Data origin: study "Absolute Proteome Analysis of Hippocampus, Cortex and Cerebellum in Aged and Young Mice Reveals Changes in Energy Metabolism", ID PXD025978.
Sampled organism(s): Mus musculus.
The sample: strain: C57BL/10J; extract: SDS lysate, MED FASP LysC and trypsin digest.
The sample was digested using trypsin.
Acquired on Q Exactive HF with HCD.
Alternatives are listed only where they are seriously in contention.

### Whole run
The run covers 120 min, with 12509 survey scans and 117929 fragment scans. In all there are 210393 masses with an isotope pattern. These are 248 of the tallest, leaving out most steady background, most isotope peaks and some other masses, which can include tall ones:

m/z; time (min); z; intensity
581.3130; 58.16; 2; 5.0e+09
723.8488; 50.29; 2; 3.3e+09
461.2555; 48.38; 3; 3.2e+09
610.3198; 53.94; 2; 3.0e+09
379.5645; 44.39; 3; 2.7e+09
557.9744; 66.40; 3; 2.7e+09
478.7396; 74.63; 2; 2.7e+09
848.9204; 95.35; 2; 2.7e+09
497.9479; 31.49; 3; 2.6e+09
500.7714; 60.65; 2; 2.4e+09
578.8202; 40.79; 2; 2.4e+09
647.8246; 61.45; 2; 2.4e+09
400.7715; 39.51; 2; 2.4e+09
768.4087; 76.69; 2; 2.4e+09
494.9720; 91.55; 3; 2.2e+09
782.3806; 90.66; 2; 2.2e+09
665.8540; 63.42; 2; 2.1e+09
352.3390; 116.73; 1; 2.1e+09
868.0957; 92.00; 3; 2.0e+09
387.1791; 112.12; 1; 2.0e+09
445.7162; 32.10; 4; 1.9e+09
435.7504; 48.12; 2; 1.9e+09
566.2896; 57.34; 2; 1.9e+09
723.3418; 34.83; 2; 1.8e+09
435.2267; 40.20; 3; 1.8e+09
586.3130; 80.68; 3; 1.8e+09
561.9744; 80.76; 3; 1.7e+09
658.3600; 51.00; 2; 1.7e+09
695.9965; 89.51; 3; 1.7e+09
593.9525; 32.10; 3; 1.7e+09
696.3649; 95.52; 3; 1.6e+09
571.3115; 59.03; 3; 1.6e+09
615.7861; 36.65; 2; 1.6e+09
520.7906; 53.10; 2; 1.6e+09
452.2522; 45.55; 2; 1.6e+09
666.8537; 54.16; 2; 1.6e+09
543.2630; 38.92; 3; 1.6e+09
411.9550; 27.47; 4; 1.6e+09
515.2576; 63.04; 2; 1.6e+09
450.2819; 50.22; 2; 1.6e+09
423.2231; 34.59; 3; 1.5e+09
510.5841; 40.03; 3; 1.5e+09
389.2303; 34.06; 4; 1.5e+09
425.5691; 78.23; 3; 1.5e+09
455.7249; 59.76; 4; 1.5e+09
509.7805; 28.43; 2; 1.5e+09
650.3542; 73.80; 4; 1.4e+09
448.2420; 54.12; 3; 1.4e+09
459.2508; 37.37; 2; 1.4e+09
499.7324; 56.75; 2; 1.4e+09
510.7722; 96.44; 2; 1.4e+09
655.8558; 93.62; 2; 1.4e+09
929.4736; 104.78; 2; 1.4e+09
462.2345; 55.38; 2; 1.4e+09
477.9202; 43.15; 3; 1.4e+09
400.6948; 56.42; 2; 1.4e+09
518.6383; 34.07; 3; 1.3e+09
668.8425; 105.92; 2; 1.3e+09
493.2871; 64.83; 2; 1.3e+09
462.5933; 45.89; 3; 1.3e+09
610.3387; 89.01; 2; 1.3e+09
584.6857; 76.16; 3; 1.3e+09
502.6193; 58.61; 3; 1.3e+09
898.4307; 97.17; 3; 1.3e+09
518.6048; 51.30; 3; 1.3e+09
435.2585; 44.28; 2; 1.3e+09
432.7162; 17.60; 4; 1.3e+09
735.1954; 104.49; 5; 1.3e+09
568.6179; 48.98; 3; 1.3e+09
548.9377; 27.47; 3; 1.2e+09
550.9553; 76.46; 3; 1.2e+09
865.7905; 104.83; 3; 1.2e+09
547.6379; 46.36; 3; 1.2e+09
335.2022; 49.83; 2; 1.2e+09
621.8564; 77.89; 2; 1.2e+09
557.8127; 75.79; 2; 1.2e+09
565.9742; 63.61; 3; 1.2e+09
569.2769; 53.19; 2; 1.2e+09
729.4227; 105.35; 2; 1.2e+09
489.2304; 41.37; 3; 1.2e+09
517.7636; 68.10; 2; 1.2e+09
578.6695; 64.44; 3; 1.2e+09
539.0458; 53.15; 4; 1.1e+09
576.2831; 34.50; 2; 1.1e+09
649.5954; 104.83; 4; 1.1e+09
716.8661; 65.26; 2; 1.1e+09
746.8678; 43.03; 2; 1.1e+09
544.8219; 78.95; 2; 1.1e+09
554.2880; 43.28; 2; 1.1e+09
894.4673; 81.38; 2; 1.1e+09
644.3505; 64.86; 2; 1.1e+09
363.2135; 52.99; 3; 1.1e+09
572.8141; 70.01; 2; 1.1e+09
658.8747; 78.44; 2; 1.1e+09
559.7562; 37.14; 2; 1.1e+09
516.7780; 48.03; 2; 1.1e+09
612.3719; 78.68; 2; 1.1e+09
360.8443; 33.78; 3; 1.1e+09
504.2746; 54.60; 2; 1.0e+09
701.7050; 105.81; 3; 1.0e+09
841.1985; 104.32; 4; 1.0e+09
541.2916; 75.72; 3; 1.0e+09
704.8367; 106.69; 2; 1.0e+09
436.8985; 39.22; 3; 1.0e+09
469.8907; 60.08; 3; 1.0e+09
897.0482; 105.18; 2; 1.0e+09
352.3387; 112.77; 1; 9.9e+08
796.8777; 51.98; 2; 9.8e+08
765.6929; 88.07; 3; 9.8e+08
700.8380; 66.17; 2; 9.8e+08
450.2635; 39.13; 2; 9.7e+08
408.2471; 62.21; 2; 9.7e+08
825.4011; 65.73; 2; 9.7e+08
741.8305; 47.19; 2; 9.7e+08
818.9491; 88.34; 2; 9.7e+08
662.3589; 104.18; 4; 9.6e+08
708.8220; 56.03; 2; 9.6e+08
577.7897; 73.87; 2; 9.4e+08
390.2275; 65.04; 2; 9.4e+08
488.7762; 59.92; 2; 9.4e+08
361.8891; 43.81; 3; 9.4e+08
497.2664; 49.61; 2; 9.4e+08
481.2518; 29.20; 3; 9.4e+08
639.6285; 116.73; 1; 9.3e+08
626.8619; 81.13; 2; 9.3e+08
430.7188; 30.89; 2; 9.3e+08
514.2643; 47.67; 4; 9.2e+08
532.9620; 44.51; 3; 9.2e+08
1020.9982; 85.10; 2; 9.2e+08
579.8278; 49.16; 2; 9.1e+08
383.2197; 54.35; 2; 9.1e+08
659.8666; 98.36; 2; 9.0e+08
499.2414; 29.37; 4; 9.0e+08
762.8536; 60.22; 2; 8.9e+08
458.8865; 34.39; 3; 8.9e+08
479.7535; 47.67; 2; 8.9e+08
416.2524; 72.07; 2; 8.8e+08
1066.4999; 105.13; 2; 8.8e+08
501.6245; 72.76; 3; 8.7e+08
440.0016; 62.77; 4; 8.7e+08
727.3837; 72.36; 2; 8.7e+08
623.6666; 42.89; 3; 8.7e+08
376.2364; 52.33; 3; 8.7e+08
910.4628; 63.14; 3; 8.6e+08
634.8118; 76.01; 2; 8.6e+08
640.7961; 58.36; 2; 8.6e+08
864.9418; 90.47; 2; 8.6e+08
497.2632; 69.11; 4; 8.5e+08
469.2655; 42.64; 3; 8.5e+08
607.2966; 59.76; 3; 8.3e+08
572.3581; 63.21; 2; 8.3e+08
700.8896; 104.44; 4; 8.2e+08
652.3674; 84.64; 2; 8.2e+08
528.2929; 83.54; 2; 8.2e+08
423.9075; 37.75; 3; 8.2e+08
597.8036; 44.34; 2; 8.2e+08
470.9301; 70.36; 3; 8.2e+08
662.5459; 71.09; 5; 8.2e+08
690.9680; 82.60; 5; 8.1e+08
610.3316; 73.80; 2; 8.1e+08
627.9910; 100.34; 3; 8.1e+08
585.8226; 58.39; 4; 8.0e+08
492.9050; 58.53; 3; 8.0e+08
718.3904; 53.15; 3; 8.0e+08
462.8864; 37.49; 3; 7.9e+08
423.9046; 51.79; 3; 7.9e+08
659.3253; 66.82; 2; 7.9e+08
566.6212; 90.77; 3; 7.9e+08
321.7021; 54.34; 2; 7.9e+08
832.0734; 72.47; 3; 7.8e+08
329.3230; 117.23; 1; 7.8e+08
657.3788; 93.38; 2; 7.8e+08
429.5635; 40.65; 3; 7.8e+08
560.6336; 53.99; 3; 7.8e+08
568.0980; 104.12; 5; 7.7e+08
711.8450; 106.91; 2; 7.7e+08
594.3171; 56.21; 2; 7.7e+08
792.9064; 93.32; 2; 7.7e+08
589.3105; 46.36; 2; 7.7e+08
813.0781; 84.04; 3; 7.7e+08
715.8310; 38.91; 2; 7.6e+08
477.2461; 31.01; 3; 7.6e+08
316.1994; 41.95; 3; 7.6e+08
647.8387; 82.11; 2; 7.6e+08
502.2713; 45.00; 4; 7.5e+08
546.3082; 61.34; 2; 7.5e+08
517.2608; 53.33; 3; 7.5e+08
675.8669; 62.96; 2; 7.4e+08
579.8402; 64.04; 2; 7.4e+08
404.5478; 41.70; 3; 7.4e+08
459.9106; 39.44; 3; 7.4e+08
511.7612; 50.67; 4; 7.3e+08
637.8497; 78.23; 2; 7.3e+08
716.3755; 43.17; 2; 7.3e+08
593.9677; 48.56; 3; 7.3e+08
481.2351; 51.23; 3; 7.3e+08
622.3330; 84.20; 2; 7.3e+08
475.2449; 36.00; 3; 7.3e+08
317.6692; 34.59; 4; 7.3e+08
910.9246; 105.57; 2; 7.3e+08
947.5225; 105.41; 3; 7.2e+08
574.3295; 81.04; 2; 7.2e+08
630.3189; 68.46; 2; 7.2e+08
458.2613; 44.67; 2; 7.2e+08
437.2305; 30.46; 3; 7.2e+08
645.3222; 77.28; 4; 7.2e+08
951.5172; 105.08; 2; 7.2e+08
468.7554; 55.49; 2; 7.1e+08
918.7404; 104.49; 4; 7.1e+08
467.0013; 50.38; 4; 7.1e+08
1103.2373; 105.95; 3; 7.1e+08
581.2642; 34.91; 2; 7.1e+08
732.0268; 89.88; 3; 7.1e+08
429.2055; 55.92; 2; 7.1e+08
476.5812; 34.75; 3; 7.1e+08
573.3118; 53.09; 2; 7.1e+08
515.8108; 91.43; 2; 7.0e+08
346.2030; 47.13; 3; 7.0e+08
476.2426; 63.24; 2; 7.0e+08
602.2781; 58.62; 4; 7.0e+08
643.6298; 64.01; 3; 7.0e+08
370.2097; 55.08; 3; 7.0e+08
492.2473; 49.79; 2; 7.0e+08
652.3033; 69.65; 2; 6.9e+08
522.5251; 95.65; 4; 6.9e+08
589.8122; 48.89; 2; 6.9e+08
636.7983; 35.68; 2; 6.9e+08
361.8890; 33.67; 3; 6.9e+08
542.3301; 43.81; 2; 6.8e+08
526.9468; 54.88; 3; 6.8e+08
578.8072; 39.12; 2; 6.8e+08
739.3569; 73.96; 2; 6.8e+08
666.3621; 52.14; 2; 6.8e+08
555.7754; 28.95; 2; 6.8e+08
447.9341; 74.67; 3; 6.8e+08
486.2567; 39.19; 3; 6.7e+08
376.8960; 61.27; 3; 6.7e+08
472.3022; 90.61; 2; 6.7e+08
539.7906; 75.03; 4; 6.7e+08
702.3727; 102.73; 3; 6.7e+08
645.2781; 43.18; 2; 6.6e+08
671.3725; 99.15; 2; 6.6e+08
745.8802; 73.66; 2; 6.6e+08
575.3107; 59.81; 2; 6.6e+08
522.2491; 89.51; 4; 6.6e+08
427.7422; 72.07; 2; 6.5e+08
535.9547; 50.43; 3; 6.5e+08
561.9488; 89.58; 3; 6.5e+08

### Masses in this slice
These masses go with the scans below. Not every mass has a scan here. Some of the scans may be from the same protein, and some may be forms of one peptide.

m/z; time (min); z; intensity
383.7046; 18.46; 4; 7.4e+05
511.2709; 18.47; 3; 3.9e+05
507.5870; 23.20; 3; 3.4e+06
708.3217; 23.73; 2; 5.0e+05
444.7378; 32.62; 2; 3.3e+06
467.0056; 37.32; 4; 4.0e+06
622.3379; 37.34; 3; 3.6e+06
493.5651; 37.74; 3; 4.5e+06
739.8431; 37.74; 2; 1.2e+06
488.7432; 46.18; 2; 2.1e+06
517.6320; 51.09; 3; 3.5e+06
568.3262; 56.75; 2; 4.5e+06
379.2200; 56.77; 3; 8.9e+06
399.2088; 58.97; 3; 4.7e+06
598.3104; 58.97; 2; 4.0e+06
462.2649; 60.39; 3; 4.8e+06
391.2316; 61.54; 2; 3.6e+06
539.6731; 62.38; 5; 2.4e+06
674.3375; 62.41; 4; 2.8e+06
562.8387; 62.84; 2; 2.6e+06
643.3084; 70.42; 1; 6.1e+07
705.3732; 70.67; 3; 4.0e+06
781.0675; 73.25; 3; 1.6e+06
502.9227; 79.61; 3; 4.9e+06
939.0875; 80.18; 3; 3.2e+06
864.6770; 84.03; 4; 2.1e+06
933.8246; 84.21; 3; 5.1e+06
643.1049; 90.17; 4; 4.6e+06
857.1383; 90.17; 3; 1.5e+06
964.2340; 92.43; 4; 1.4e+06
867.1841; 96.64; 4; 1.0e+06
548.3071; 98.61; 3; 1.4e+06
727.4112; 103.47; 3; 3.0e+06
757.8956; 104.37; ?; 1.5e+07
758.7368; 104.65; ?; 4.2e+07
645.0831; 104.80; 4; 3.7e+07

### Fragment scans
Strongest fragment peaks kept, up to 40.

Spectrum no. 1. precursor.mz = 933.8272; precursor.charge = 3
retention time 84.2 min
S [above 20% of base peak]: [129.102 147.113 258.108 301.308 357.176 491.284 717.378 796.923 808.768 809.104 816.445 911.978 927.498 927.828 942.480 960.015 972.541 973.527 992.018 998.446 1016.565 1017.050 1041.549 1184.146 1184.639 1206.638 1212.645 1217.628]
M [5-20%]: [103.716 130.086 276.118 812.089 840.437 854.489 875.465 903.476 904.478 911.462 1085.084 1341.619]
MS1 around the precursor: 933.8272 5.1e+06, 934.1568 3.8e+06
First choice: SSTVGPTHLLSRQIDSFGVVPESGSLK with an M+1 precursor - 99%
From: Rab11 family-interacting protein 2 (Rab11fip2, G3XA57)
Fragment assignments:
mz,ion
129.102,y1-H2O
130.086,y1-NH3
147.113,y1
258.108,b3-H2O
276.118,b3
357.176,b4-H2O
491.284,y5
717.378,y7
796.923,b15++
816.445,y8
840.437,b16++
903.476,y17++
904.478,y26+++
927.498,p-H2O+++
927.828,p-NH3+++
942.480,b18++
960.015,y18++
972.541,y10
992.018,b19++
1016.565,y19++
1041.549,b20++
1085.084,y20++
1184.146,y22++
1184.639,y22++ isotope
1206.638,y12
1212.645,y23++
1217.628,b24-H2O++

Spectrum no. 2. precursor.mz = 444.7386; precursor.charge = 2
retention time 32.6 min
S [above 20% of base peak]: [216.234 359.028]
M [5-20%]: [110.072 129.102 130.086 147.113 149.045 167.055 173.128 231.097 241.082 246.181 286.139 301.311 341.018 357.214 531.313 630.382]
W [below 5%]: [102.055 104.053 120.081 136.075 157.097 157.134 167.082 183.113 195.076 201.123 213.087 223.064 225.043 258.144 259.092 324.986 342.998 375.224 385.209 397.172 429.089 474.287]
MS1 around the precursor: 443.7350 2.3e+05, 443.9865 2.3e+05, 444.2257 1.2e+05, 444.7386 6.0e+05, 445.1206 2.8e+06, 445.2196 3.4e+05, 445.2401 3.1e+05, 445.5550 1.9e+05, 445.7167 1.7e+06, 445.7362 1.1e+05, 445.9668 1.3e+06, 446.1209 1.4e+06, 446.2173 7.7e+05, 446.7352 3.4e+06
First choice: EEVGVEVK - 99%
From: F-box only protein 21 (Fbxo21, Q8VDH1)
Fragment assignments:
mz,ion
102.055,a1
129.102,y1-H2O
130.086,y1-NH3
147.113,y1
231.097,a2
241.082,b2-H2O
246.181,y2
259.092,b2
286.139,EVG internal
357.214,y3-H2O
375.224,y3
385.209,EVGV internal
397.172,b4-H2O
474.287,y4
531.313,y5
630.382,y6

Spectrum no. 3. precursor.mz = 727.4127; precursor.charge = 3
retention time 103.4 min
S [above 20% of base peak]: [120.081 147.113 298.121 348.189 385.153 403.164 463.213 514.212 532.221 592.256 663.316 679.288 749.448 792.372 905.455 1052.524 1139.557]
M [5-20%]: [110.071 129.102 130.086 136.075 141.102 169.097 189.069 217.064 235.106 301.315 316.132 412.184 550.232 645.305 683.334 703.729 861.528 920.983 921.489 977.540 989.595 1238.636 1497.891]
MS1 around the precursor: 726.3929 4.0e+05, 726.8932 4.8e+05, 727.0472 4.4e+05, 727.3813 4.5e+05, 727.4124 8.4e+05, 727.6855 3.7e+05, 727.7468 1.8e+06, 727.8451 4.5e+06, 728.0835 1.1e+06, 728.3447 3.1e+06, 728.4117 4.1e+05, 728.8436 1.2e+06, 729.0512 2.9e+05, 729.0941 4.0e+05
First choice: APGEQTVPALNLQNAFRIIK - 90%
From: FACT complex subunit SPT16 (Supt16h, Q920B9)
Fragment assignments:
mz,ion
120.081,F immonium
129.102,y1-H2O
130.086,y1-NH3
141.102,a2
147.113,y1
169.097,b2
683.334,b7
703.729,y19+++
749.448,y13++
861.528,y7
989.595,y8
1497.891,y13

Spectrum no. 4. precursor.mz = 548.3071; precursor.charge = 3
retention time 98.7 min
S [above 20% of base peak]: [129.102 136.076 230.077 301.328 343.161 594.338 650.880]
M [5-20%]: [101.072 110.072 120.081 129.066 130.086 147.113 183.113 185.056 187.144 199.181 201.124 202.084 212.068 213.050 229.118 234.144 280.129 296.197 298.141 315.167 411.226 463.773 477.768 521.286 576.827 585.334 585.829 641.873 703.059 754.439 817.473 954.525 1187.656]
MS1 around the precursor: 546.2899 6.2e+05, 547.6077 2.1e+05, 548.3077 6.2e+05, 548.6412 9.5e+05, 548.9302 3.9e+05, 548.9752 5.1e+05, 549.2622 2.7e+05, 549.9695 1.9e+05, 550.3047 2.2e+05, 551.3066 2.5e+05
First choice: DNIIPFLRVFGHSK - 90%
From: Solute carrier family 12 member 6 (Slc12a6, Q924N4)
Fragment assignments:
mz,ion
110.072,H immonium
120.081,F immonium
129.102,y1-H2O
130.086,y1-NH3
147.113,y1
202.084,a2
212.068,b2-H2O
213.050,b2-NH3
230.077,b2
234.144,y2
315.167,a3
343.161,b3
585.334,y10-H2O++
585.829,y10-NH3++
594.338,y10++
641.873,y11-H2O++
650.880,y11++

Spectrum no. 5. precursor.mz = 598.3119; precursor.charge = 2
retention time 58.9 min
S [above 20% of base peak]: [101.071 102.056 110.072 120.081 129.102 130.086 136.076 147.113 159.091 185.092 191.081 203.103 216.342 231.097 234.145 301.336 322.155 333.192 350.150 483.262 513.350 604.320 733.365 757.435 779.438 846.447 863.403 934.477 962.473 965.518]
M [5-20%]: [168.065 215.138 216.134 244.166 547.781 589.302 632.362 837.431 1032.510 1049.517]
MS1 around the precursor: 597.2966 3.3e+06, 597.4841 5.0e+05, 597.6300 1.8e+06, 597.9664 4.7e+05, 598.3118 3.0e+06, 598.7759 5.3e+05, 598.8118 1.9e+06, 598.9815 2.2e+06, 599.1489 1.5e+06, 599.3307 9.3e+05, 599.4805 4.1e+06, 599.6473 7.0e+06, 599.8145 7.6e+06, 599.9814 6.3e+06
First choice: TEWFRLESK - 99%
From: Rab11 family-interacting protein 2 (Rab11fip2, G3XA57)
Fragment assignments:
mz,ion
102.056,E immonium
120.081,F immonium
129.102,y1-H2O
130.086,y1-NH3
147.113,y1
159.091,W immonium
203.103,a2
216.134,y2-H2O
231.097,b2
234.145,y2
483.262,y7++
547.781,y8++
589.302,p-H2O++
779.438,y6
934.477,a7
962.473,b7
965.518,y7

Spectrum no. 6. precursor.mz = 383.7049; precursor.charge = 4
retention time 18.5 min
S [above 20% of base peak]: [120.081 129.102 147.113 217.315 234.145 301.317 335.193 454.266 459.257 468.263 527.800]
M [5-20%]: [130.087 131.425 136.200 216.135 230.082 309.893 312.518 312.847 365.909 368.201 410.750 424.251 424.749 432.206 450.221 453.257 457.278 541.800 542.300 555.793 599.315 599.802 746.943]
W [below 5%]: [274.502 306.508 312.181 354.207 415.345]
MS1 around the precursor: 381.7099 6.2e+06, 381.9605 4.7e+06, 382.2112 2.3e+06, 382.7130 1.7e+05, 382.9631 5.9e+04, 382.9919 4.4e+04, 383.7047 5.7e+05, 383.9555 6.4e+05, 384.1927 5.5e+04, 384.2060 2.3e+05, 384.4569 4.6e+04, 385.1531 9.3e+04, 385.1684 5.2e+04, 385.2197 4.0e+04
First choice: SPHRRTLSFDTSK - 99%
From: Rab11 family-interacting protein 2 (Rab11fip2, G3XA57)
Fragment assignments:
mz,ion
120.081,F immonium
129.102,y1-H2O
130.087,y1-NH3
147.113,y1
216.135,y2-H2O
234.145,y2
335.193,y3
368.201,b6++
424.749,b7++
432.206,y4-H2O
450.221,y4
459.257,b8-H2O++
468.263,b8++
541.800,b9++
542.300,b9++ isotope
599.315,b10++

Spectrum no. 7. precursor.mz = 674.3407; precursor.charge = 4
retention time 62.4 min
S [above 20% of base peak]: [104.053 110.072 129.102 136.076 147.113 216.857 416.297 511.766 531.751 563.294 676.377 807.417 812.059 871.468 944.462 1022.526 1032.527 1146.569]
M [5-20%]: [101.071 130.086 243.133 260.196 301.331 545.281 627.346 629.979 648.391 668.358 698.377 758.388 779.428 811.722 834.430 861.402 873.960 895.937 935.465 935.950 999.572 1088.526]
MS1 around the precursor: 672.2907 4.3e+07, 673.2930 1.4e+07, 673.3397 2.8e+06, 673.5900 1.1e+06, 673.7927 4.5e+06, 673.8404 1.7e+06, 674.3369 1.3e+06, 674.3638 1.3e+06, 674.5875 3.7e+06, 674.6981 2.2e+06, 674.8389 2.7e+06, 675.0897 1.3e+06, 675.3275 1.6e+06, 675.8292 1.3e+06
First choice: FRASTIMPSSSFHVNPTSSEDLRK - 90%
From: Rab11 family-interacting protein 2 (Rab11fip2, G3XA57)
Fragment assignments:
mz,ion
104.053,M immonium
110.072,H immonium
129.102,y1-H2O
130.086,y1-NH3
147.113,y1
416.297,y3
545.281,b5-H2O
563.294,b5
629.979,y17+++
676.377,b6
779.428,a7
807.417,b7
834.430,y7
895.937,y16++
935.950,y17-NH3++
944.462,y17++
1032.527,y9
1146.569,y10
Looks chimeric with: REIIDMIKPDHVEGIQK [z=3] - b5 627.346, b6 758.388, b7 871.468, y9 1022.526

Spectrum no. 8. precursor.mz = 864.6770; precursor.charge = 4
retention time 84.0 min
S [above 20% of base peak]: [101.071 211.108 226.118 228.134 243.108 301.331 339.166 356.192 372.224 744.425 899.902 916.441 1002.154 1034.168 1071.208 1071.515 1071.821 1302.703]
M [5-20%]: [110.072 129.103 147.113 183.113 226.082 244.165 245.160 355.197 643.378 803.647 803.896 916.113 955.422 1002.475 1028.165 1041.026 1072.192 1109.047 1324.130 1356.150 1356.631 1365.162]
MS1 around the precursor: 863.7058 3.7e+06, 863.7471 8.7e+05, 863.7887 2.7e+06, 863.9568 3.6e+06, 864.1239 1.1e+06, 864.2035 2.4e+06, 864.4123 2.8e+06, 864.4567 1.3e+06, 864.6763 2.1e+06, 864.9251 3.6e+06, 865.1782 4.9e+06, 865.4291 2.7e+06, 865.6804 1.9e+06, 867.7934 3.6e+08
First choice: LNQPGSIVDEGEHSFGRQSDPFTNVTASLPQK - 90%
From: Rab11 family-interacting protein 2 (Rab11fip2, G3XA57)
Fragment assignments:
mz,ion
101.071,Q immonium
110.072,H immonium
129.103,y1-H2O
147.113,y1
211.108,b2-NH3
226.118,QP internal
228.134,b2
243.108,NQ internal
339.166,b3-NH3
355.197,y3-NH3
356.192,b3
372.224,y3
643.378,y6
744.425,y7
916.113,y25+++
916.441,y25+++ isotope
1034.168,y29+++
1109.047,y20++
1302.703,y12
1324.130,y24++
1356.631,b25++

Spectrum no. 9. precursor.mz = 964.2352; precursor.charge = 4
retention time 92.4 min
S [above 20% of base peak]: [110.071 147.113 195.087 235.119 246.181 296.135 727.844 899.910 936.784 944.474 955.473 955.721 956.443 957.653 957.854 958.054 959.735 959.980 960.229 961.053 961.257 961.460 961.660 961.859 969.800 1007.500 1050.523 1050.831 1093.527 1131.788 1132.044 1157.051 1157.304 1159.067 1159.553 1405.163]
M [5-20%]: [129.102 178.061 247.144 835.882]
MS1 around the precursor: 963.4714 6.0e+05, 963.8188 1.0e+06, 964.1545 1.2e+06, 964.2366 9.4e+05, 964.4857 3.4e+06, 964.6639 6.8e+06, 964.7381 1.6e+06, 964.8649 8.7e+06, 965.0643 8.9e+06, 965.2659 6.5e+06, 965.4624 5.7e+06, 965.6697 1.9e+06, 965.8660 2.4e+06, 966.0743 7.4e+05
First choice: no reliable match

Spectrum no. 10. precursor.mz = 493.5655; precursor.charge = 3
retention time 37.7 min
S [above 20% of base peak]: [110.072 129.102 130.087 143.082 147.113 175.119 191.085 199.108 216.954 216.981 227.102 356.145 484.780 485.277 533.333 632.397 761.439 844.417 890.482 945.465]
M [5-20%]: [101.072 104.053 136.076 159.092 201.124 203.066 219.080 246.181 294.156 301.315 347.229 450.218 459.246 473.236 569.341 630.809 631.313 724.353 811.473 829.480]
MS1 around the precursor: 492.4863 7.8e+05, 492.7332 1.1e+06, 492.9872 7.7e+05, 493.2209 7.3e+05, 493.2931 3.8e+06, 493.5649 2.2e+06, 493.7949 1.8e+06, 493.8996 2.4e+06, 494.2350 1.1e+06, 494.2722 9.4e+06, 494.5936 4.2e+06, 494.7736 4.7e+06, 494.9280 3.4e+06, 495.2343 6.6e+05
First choice: SMSDLTGSHLSSEK - 90%
From: Rab11 family-interacting protein 2 (Rab11fip2, G3XA57)
Fragment assignments:
mz,ion
104.053,M immonium
110.072,H immonium
129.102,y1-H2O
130.087,y1-NH3
147.113,y1
191.085,a2
219.080,b2
450.218,y4
473.236,y9++
630.809,y12++
631.313,y12++ isotope
844.417,y8
945.465,y9

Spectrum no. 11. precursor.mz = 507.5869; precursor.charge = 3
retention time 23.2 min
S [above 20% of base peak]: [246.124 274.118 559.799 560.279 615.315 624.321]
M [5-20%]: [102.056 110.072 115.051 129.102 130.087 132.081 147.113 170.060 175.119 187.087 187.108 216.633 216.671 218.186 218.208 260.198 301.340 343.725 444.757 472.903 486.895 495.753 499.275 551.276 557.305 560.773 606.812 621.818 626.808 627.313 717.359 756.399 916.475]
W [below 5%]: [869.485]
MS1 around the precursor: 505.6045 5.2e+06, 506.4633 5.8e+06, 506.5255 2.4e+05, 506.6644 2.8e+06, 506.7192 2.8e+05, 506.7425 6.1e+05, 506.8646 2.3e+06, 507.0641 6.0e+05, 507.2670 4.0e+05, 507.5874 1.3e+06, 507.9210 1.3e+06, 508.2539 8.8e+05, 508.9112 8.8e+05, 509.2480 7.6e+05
First choice: SWETESDRVRQK - 99%
From: Ubiquitin carboxyl-terminal hydrolase 24 (Usp24, B1AY13)
Fragment assignments:
mz,ion
102.056,E immonium
129.102,y1-H2O
130.087,y1-NH3
147.113,y1
246.124,a2
274.118,b2
343.725,y5++
444.757,y7++
559.799,y9++
615.315,y10-H2O++
624.321,y10++
717.359,y11++

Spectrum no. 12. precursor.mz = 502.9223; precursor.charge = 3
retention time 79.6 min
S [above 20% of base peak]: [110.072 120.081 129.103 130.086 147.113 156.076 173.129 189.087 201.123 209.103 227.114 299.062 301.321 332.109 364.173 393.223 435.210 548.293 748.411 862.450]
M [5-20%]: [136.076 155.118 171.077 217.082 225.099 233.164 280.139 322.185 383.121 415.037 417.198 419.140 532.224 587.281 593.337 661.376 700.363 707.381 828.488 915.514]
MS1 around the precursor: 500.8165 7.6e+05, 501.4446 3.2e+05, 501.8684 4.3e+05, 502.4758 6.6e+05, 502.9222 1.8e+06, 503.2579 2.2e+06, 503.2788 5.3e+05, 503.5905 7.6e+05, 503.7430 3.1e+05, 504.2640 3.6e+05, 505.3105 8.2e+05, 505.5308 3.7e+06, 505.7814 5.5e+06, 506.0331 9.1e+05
First choice: unassigned

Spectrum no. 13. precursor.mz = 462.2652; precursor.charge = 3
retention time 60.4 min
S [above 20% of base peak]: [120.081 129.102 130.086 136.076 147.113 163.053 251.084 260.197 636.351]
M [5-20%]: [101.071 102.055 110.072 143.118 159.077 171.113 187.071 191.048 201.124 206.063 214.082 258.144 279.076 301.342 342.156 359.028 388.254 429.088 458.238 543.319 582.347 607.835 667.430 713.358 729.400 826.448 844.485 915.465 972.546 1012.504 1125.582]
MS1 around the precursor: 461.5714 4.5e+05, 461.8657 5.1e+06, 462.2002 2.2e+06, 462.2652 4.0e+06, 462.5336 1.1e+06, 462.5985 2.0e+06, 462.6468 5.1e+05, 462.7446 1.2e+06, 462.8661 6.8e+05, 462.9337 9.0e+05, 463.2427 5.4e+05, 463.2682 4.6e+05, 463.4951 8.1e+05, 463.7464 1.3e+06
First choice: LGELQERLGELK - 99%
From: Golgin subfamily A member 2 (Golga2, Q921M4)
Fragment assignments:
mz,ion
101.071,Q immonium
102.055,E immonium
129.102,y1-H2O
130.086,y1-NH3
143.118,a2
147.113,y1
171.113,b2
260.197,y2
543.319,y9++
607.835,y10++
636.351,y11++
826.448,b7
844.485,y7
972.546,y8
1125.582,b10

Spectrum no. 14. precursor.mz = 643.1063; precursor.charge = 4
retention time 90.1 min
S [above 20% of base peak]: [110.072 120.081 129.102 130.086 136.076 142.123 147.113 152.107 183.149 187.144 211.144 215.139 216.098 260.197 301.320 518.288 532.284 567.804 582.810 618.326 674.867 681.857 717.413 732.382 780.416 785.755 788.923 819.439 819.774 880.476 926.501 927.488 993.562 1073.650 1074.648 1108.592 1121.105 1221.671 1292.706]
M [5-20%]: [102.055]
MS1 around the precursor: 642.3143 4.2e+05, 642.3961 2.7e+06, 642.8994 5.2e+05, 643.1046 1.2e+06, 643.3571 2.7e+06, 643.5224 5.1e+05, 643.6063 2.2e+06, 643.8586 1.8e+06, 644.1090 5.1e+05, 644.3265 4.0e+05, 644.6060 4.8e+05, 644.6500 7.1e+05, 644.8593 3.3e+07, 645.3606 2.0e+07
First choice: LTNSEIIRVNHALDLYNTEILK - 99%
From: BMP/retinoic acid-inducible neural-specific protein 1 (Brinp1, Q920P3)
Fragment assignments:
mz,ion
102.055,E immonium
110.072,H immonium
129.102,y1-H2O
130.086,y1-NH3
136.076,Y immonium
147.113,y1
187.144,y3++
215.139,b2
216.098,TN internal
260.197,y2
674.867,b12++
717.413,y6
780.416,b14-NH3++
785.755,y20+++
788.923,b14++
819.439,y21+++
819.774,y21+++ isotope
880.476,y7
993.562,y8
1108.592,y9
1121.105,y19++
1221.671,y10
1292.706,y11

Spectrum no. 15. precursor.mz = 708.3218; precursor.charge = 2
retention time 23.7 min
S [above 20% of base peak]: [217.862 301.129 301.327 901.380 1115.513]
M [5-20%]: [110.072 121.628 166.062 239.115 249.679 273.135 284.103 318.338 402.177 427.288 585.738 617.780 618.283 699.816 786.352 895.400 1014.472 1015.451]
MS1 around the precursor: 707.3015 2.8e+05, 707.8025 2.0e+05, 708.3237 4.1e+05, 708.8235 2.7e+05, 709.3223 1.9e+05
First choice: no confident match

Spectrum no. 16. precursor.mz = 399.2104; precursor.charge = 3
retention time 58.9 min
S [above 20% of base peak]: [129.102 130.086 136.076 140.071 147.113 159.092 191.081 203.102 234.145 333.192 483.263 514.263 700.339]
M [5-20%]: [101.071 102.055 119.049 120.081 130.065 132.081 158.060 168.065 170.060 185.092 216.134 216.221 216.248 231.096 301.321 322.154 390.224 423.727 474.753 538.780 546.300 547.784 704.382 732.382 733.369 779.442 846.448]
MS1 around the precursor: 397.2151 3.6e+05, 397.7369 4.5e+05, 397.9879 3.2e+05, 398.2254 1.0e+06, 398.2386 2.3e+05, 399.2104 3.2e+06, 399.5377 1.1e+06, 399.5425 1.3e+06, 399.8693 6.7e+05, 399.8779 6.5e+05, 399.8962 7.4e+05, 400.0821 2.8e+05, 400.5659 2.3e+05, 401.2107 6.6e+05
Same neutral mass as scan 5, in a different charge state and at about the same time. The peaks in common include that scan's b2, y1, y2, y6, y7++ and y8++.
First choice: TEWFRLESK - 99%
From: Rab11 family-interacting protein 2 (Rab11fip2, G3XA57)
Fragment assignments:
mz,ion
102.055,E immonium
120.081,F immonium
129.102,y1-H2O
130.086,y1-NH3
147.113,y1
159.092,W immonium
203.102,a2
216.134,y2-H2O
231.096,b2
234.145,y2
390.224,y6++
474.753,y7-NH3++
483.263,y7++
538.780,y8-H2O++
546.300,FRLE internal
547.784,y8++
779.442,y6

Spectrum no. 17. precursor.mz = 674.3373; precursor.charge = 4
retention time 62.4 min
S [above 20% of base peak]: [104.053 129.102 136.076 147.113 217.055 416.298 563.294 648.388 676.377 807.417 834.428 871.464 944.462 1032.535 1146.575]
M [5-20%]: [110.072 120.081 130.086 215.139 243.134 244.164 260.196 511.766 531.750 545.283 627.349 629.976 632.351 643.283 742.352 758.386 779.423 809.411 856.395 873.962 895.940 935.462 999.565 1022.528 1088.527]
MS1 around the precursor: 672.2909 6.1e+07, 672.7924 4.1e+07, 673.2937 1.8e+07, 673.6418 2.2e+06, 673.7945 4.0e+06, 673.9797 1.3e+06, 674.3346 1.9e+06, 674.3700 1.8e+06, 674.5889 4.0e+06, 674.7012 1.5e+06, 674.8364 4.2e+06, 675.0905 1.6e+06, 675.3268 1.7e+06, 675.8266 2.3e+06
Same precursor as scan 7 and at about the same time. Recurring here: scan 7's y1, y3, y7, y9, y10, y16++, y17++ and y17+++.
First choice: FRASTIMPSSSFHVNPTSSEDLRK - 90%
From: Rab11 family-interacting protein 2 (Rab11fip2, G3XA57)
Fragment assignments:
mz,ion
104.053,M immonium
110.072,H immonium
120.081,F immonium
129.102,y1-H2O
130.086,y1-NH3
147.113,y1
215.139,TI internal
416.298,y3
545.283,b5-H2O
563.294,b5
629.976,y17+++
643.283,PSSSFH internal
676.377,b6
779.423,a7
807.417,b7
834.428,y7
895.940,y16++
944.462,y17++
1032.535,y9
1146.575,y10
Looks chimeric with: REIIDMIKPDHVEGIQK [z=3] - b5 627.349, b6 758.386, b8 999.565, y9 1022.528

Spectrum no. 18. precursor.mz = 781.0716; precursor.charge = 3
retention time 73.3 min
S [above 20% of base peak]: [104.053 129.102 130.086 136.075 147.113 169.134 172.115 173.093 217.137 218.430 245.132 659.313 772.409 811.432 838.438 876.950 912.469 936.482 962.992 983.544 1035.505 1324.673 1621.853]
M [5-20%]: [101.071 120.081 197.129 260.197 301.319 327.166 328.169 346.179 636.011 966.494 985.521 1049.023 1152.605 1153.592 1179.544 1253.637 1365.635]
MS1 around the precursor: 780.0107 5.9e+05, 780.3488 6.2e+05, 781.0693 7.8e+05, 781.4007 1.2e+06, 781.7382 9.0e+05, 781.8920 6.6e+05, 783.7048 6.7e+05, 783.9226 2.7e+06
First choice: MLTATAMPTVATSVQSPYRSTK - 99%
From: Ubiquitin carboxyl-terminal hydrolase 24 (Usp24, B1AY13)
Fragment assignments:
mz,ion
101.071,Q immonium
104.053,M immonium
129.102,y1-H2O
130.086,y1-NH3
136.075,Y immonium
147.113,y1
173.093,TA internal
217.137,a2
245.132,b2
328.169,b3-H2O
346.179,b3
811.432,y15++
838.438,y7
876.950,y16++
912.469,y17++
962.992,y18++
966.494,y8
1152.605,y10
1253.637,y11
1324.673,y12
1621.853,y15

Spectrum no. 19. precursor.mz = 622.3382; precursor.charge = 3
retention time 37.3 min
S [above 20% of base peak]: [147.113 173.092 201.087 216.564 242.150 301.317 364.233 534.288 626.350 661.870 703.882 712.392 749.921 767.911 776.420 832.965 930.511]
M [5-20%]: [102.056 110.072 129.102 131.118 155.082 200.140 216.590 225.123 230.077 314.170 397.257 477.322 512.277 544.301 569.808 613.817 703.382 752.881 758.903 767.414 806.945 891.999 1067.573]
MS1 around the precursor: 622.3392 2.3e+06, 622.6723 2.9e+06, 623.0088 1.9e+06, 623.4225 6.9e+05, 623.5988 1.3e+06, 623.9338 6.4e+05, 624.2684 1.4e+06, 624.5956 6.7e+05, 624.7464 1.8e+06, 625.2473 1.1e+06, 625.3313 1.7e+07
First choice: AELQTALAHTQQAARQK - 99%
From: Golgin subfamily A member 2 (Golga2, Q921M4)
Fragment assignments:
mz,ion
102.056,E immonium
110.072,H immonium
129.102,y1-H2O
147.113,y1
173.092,a2
201.087,b2
242.150,LQ internal
314.170,b3
534.288,y9++
569.808,y10++
626.350,y11++
661.870,y12++
703.382,y13-H2O++
703.882,y13-NH3++
712.392,y13++
767.414,y14-H2O++
767.911,y14-NH3++
776.420,y14++
832.965,y15++
930.511,y8
1067.573,y9

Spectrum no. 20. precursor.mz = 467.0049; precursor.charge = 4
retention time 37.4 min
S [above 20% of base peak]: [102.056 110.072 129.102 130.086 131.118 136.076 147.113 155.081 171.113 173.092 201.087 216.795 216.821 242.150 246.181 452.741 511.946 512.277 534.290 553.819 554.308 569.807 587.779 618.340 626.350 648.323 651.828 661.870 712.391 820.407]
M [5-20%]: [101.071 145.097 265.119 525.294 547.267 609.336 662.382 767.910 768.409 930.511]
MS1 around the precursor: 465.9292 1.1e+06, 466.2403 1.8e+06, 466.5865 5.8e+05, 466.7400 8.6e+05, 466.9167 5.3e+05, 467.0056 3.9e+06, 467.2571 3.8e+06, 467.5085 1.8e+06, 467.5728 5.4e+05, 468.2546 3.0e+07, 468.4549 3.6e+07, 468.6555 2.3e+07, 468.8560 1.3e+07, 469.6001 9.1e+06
The same neutral mass as scan 19, at another charge and at about the same time. The peaks in common include that scan's b2, y1, y8, y9++, y10++, y11++, y12++ and y13++.
First choice: AELQTALAHTQQAARQK - 99%
From: Golgin subfamily A member 2 (Golga2, Q921M4)
Fragment assignments:
mz,ion
101.071,Q immonium
102.056,E immonium
110.072,H immonium
129.102,y1-H2O
130.086,y1-NH3
147.113,y1
173.092,a2
201.087,b2
534.290,y9++
569.807,y10++
626.350,y11++
661.870,y12++
712.391,y13++
767.910,y14-NH3++
768.409,y14-NH3++ isotope
930.511,y8

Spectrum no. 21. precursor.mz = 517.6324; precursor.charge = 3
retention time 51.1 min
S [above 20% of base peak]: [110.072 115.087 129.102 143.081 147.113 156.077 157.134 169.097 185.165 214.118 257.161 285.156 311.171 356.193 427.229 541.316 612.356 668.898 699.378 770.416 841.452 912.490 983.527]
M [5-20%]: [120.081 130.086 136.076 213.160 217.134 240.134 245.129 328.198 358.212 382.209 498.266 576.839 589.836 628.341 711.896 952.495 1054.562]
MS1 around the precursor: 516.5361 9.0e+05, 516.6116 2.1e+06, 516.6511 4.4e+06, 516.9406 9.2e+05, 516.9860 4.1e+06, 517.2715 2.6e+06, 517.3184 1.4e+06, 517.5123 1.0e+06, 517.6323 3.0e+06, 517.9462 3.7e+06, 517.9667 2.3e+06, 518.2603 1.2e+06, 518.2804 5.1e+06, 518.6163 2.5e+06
First choice: KPFLLGPQRLSSAH - 85%
From: Rab11 family-interacting protein 2 (Rab11fip2, G3XA57)
Fragment assignments:
mz,ion
110.072,H immonium
120.081,F immonium
156.077,y1
356.193,b3-NH3
589.836,y11++
711.896,y13++
952.495,y9

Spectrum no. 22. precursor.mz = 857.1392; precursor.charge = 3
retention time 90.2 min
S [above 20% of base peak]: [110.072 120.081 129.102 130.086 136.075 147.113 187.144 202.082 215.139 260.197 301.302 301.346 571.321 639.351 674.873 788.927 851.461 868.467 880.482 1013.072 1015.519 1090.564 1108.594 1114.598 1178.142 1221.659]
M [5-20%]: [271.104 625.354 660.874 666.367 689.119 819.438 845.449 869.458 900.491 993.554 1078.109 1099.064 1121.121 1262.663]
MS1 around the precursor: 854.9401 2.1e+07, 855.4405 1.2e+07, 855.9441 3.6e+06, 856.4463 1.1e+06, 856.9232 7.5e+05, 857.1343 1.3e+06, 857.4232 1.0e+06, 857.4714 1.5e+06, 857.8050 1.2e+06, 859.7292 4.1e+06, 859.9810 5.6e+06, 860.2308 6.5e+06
The same neutral mass as scan 14, at another charge and at about the same time. The peaks in common include that scan's y2, y3++, y7, y8, y9, y10, y19++ and y21+++.
First choice: LTNSEIIRVNHALDLYNTEILK - 99%
From: BMP/retinoic acid-inducible neural-specific protein 1 (Brinp1, Q920P3)
Fragment assignments:
mz,ion
110.072,H immonium
129.102,y1-H2O
130.086,y1-NH3
136.075,Y immonium
147.113,y1
187.144,y3++
202.082,NS internal
215.139,b2
260.197,y2
639.351,b11++
666.367,b12-NH3++
674.873,b12++
788.927,b14++
819.438,y21+++
851.461,p-NH3+++
880.482,y7
993.554,y8
1013.072,y17++
1090.564,y9-H2O
1099.064,b19++
1108.594,y9
1121.121,y19++
1178.142,y20++
1221.659,y10

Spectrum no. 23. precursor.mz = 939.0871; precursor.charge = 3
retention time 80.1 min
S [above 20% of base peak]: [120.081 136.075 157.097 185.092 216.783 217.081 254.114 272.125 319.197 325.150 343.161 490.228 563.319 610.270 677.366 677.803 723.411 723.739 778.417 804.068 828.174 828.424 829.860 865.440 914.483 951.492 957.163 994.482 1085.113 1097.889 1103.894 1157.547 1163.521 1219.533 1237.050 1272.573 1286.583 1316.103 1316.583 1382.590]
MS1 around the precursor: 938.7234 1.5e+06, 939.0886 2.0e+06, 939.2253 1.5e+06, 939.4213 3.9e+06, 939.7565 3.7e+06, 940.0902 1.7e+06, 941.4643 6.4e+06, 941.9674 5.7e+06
First choice: SPSAFSENRQDYFEYESTNPFTAK - 99%
From: Rab11 family-interacting protein 2 (Rab11fip2, G3XA57)
Fragment assignments:
mz,ion
120.081,F immonium
136.075,Y immonium
157.097,a2
185.092,b2
217.081,SE internal
254.114,b3-H2O
272.125,b3
319.197,y3
325.150,b4-H2O
343.161,b4
490.228,b5
563.319,y5
610.270,b11++
677.366,y6
778.417,y7
829.860,b14++
865.440,y8
994.482,y9
1157.547,y10
1163.521,y19++
1219.533,b11
1237.050,y20++
1272.573,y21++
1286.583,y11
1316.103,y22++
1382.590,b12

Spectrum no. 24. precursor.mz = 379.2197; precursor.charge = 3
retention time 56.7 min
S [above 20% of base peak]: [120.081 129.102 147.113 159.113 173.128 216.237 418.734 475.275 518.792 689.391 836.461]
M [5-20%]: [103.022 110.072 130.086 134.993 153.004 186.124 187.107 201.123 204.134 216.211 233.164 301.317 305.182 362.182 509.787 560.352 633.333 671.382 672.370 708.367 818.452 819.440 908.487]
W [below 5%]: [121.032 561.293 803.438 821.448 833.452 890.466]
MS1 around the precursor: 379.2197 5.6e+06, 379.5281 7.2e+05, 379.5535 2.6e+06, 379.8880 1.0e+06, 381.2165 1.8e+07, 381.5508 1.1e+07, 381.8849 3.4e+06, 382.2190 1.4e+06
First choice: VSLFERVTGK - 99%
From: Rab11 family-interacting protein 2 (Rab11fip2, G3XA57)
Fragment assignments:
mz,ion
120.081,F immonium
129.102,y1-H2O
130.086,y1-NH3
147.113,y1
159.113,a2
173.128,SL-CO internal
186.124,y2-H2O
187.107,b2
201.123,SL internal
204.134,y2
305.182,y3
418.734,y7++
475.275,y8++
509.787,y9-H2O++
518.792,y9++
560.352,y5
671.382,y6-H2O
672.370,y6-NH3
689.391,y6
818.452,y7-H2O
819.440,y7-NH3
836.461,y7

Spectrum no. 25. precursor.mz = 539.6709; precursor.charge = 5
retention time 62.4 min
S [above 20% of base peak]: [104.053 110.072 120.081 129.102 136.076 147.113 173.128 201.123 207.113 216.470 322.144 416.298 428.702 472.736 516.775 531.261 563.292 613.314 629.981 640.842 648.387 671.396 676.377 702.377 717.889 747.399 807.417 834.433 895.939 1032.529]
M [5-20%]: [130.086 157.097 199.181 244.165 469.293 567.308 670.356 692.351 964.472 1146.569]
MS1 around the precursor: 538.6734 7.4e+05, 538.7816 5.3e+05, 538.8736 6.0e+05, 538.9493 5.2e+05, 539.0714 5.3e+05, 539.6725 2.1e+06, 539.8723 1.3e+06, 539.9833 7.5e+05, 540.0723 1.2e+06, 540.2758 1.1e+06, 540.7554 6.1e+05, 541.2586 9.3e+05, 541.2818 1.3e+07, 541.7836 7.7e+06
Same neutral mass as scan 17, in a different charge state and at about the same time. The peaks in common include that scan's b7, y1, y3, y7, y9, y10, y16++ and y17+++.
First choice: FRASTIMPSSSFHVNPTSSEDLRK - 90%
From: Rab11 family-interacting protein 2 (Rab11fip2, G3XA57)
Fragment assignments:
mz,ion
104.053,M immonium
110.072,H immonium
120.081,F immonium
129.102,y1-H2O
130.086,y1-NH3
147.113,y1
416.298,y3
516.775,y9++
531.261,b10-NH3++
563.292,b5
629.981,y17+++
648.387,a6
676.377,b6
747.399,y6
807.417,b7
834.433,y7
895.939,y16++
1032.529,y9
1146.569,y10

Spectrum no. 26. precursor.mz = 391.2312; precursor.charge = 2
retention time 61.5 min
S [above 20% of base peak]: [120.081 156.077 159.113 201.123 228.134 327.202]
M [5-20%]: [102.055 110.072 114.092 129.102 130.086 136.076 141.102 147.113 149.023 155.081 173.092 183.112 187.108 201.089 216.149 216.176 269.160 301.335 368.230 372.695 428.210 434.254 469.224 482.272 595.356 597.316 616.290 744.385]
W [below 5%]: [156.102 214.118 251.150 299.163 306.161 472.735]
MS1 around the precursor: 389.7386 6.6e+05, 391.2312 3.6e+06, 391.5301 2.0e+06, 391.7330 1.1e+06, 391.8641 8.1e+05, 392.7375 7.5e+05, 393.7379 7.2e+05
First choice: TVVTHPK - 90%
From: Ubiquitin carboxyl-terminal hydrolase 45 (Usp45, Q8K387)
Fragment assignments:
mz,ion
110.072,H immonium
129.102,y1-H2O
130.086,y1-NH3
147.113,y1
183.112,b2-H2O
201.123,b2
482.272,y4

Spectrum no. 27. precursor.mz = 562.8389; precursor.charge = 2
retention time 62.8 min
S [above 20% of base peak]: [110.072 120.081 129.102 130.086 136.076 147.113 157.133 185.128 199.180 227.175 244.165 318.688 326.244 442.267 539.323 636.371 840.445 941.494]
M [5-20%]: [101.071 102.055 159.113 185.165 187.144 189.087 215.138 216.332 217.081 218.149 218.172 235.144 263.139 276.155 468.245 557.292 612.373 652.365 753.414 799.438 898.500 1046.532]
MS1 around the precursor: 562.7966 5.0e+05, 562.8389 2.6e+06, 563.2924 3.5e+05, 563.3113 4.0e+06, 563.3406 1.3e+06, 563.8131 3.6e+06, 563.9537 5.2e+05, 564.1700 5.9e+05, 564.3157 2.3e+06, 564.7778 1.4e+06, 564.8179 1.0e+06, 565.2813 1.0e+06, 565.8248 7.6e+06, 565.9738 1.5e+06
First choice: LIVYPPPPTK - 99%
From: Sentrin-specific protease 7 (Senp7, Q8BUH8)
Fragment assignments:
mz,ion
129.102,y1-H2O
130.086,y1-NH3
136.076,Y immonium
147.113,y1
199.180,a2
227.175,b2
235.144,VY-CO internal
263.139,VY internal
318.688,y6++
326.244,b3
442.267,y4
539.323,y5
636.371,y6
799.438,y7
898.500,y8

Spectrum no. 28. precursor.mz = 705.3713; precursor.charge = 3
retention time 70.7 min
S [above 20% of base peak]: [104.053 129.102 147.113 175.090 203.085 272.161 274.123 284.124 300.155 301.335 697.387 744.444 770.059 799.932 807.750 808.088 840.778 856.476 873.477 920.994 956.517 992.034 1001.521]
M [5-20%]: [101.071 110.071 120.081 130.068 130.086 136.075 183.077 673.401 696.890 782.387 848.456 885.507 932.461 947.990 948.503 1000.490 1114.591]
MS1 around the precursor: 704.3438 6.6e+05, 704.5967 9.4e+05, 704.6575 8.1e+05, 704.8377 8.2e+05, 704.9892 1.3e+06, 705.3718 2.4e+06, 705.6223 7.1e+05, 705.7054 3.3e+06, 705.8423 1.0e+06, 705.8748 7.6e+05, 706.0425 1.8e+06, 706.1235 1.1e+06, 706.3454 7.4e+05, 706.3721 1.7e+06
First choice: MAAELARQELQEAQERLK - 99%
From: Golgin subfamily A member 2 (Golga2, Q921M4)
Fragment assignments:
mz,ion
101.071,Q immonium
104.053,M immonium
129.102,y1-H2O
130.086,y1-NH3
147.113,y1
175.090,a2
203.085,b2
274.123,b3
673.401,y5
744.444,y6
799.932,y13++
856.476,y14++
873.477,y7
920.994,y15++
947.990,y16-NH3++
956.517,y16++
992.034,y17++
1000.490,b9

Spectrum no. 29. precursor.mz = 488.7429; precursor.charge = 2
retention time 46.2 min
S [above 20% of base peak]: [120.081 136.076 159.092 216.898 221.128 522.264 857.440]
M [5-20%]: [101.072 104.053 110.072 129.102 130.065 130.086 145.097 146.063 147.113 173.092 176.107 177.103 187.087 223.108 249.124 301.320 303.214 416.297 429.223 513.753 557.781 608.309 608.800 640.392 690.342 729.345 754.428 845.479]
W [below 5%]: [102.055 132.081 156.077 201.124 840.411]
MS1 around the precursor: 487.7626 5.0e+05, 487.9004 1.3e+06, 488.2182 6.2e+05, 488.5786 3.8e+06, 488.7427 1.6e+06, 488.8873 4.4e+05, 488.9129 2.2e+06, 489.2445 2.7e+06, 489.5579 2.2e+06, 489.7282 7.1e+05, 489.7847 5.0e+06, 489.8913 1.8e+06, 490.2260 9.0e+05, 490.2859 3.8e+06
First choice: [Acetyl]-MLSEQAQK - 90%
From: Rab11 family-interacting protein 2 (Rab11fip2, G3XA57)
Fragment assignments:
mz,ion
101.072,Q immonium
102.055,E immonium
104.053,M immonium
129.102,y1-H2O
130.086,y1-NH3
146.063,a1
147.113,y1
690.342,y6
Looks chimeric with: TFTAWCNSHLRK [z=3] - b2 249.124, y2 303.214, y3 416.297, y5 640.392, y6 754.428, y7 857.440

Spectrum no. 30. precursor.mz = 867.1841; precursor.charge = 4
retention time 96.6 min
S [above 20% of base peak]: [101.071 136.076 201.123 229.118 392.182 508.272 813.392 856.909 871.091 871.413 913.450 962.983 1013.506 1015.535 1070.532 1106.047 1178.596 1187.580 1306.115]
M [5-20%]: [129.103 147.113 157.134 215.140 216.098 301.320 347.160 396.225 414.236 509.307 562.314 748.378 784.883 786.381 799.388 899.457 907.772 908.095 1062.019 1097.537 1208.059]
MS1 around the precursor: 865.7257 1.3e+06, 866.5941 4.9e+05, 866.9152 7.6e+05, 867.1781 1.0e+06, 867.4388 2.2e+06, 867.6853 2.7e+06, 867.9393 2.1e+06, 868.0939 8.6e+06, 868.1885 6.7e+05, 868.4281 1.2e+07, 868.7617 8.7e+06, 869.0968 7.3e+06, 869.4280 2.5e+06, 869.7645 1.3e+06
First choice: ALQTILSQPVTYEAYRECTVETAVHASGWNK - 60%
From: Bcl-2-like protein 13 (Bcl2l13, P59017), if the peptide is right
Fragment assignments:
mz,ion
101.071,Q immonium
129.103,y1-H2O
136.076,Y immonium
147.113,y1
157.134,a2
216.098,ASG internal
396.225,b4-H2O
414.236,b4
509.307,b5-H2O
799.388,y7
871.091,y23+++
1070.532,y10
1208.059,y21++
1306.115,y23++
Looks chimeric with: DLYANTVLSGGTTMYPGIADRMQK [z=3] - b2 229.118, b3 392.182, y4 562.314, y6 748.378, y9 1015.535, y10 1178.596

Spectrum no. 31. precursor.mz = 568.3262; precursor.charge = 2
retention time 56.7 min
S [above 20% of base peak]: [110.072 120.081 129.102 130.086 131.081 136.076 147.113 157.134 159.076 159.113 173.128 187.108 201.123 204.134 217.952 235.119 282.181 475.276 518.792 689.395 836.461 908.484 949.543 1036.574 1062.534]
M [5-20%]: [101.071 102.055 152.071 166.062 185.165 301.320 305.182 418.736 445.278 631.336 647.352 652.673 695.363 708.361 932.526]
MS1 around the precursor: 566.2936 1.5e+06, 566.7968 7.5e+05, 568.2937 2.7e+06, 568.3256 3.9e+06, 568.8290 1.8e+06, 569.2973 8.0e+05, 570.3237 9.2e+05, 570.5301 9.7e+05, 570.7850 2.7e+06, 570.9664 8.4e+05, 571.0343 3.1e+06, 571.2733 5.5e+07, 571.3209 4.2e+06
The same neutral mass as scan 24, at another charge and at about the same time. Shared peaks include scan 24's y1, y2, y3, y6, y7, y7++, y8++ and y9++.
First choice: VSLFERVTGK - 99%
From: Rab11 family-interacting protein 2 (Rab11fip2, G3XA57)
Fragment assignments:
mz,ion
102.055,E immonium
120.081,F immonium
129.102,y1-H2O
130.086,y1-NH3
131.081,TG-CO internal
147.113,y1
159.076,TG internal
159.113,a2
173.128,SL-CO internal
187.108,b2
201.123,SL internal
204.134,y2
282.181,b3-H2O
305.182,y3
418.736,y7++
475.276,y8++
518.792,y9++
689.395,y6
836.461,y7
932.526,b8
949.543,y8
1036.574,y9

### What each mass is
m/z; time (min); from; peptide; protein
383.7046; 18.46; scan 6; SPHRRTLSFDTSK; Rab11fip2
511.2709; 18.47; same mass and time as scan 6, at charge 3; SPHRRTLSFDTSK; Rab11fip2
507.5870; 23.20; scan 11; SWETESDRVRQK; Usp24
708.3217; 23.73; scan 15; no label; -
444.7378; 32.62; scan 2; EEVGVEVK; Fbxo21
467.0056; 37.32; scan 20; AELQTALAHTQQAARQK; Golga2
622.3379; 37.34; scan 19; AELQTALAHTQQAARQK; Golga2
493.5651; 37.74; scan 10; SMSDLTGSHLSSEK; Rab11fip2
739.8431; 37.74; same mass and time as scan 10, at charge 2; SMSDLTGSHLSSEK; Rab11fip2
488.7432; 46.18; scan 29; [Acetyl]-MLSEQAQK; Rab11fip2
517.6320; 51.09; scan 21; KPFLLGPQRLSSAH; Rab11fip2
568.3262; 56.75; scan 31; VSLFERVTGK; Rab11fip2
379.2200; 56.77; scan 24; VSLFERVTGK; Rab11fip2
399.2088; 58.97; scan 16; TEWFRLESK; Rab11fip2
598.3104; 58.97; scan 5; TEWFRLESK; Rab11fip2
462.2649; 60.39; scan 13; LGELQERLGELK; Golga2
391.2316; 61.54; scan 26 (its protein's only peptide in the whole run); TVVTHPK; Usp45 (rests on one peptide)
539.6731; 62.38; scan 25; FRASTIMPSSSFHVNPTSSEDLRK; Rab11fip2
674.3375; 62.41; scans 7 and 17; FRASTIMPSSSFHVNPTSSEDLRK; Rab11fip2
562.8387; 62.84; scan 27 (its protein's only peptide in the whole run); LIVYPPPPTK; Senp7 (rests on one peptide)
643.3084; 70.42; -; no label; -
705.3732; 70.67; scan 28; MAAELARQELQEAQERLK; Golga2
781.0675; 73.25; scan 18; MLTATAMPTVATSVQSPYRSTK; Usp24
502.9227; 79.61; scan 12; no label; -
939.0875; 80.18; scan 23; SPSAFSENRQDYFEYESTNPFTAK; Rab11fip2
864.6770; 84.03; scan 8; LNQPGSIVDEGEHSFGRQSDPFTNVTASLPQK; Rab11fip2
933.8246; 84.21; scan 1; SSTVGPTHLLSRQIDSFGVVPESGSLK with an M+1 precursor; Rab11fip2
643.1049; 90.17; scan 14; LTNSEIIRVNHALDLYNTEILK; Brinp1
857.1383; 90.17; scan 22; LTNSEIIRVNHALDLYNTEILK; Brinp1
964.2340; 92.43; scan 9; no label; -
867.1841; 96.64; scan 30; ALQTILSQPVTYEAYRECTVETAVHASGWNK (uncertain); Bcl2l13, if the peptide is right
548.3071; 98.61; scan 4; DNIIPFLRVFGHSK; Slc12a6
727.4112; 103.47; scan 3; APGEQTVPALNLQNAFRIIK; Supt16h
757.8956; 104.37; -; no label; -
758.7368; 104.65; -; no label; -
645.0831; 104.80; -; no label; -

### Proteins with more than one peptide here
- Scans 1, 5, 6, 7, 8, 10, 16, 17, 21, 23, 24, 25, 29 and 31: 10 peptides of Rab11 family-interacting protein 2 (Rab11fip2, G3XA57). These scans cover residues 2-9, 117-125, 213-240, 243-314, 357-366 and 388-435 of its 512 residues.
- Scans 11 and 18: 2 peptides of Ubiquitin carboxyl-terminal hydrolase 24 (Usp24, B1AY13). These scans cover residues 516-527 and 896-917 of its 2617 residues.
- Scans 13, 19, 20 and 28: 3 peptides of Golgin subfamily A member 2 (Golga2, Q921M4). These scans cover residues 231-247, 584-595 and 666-683 of its 999 residues.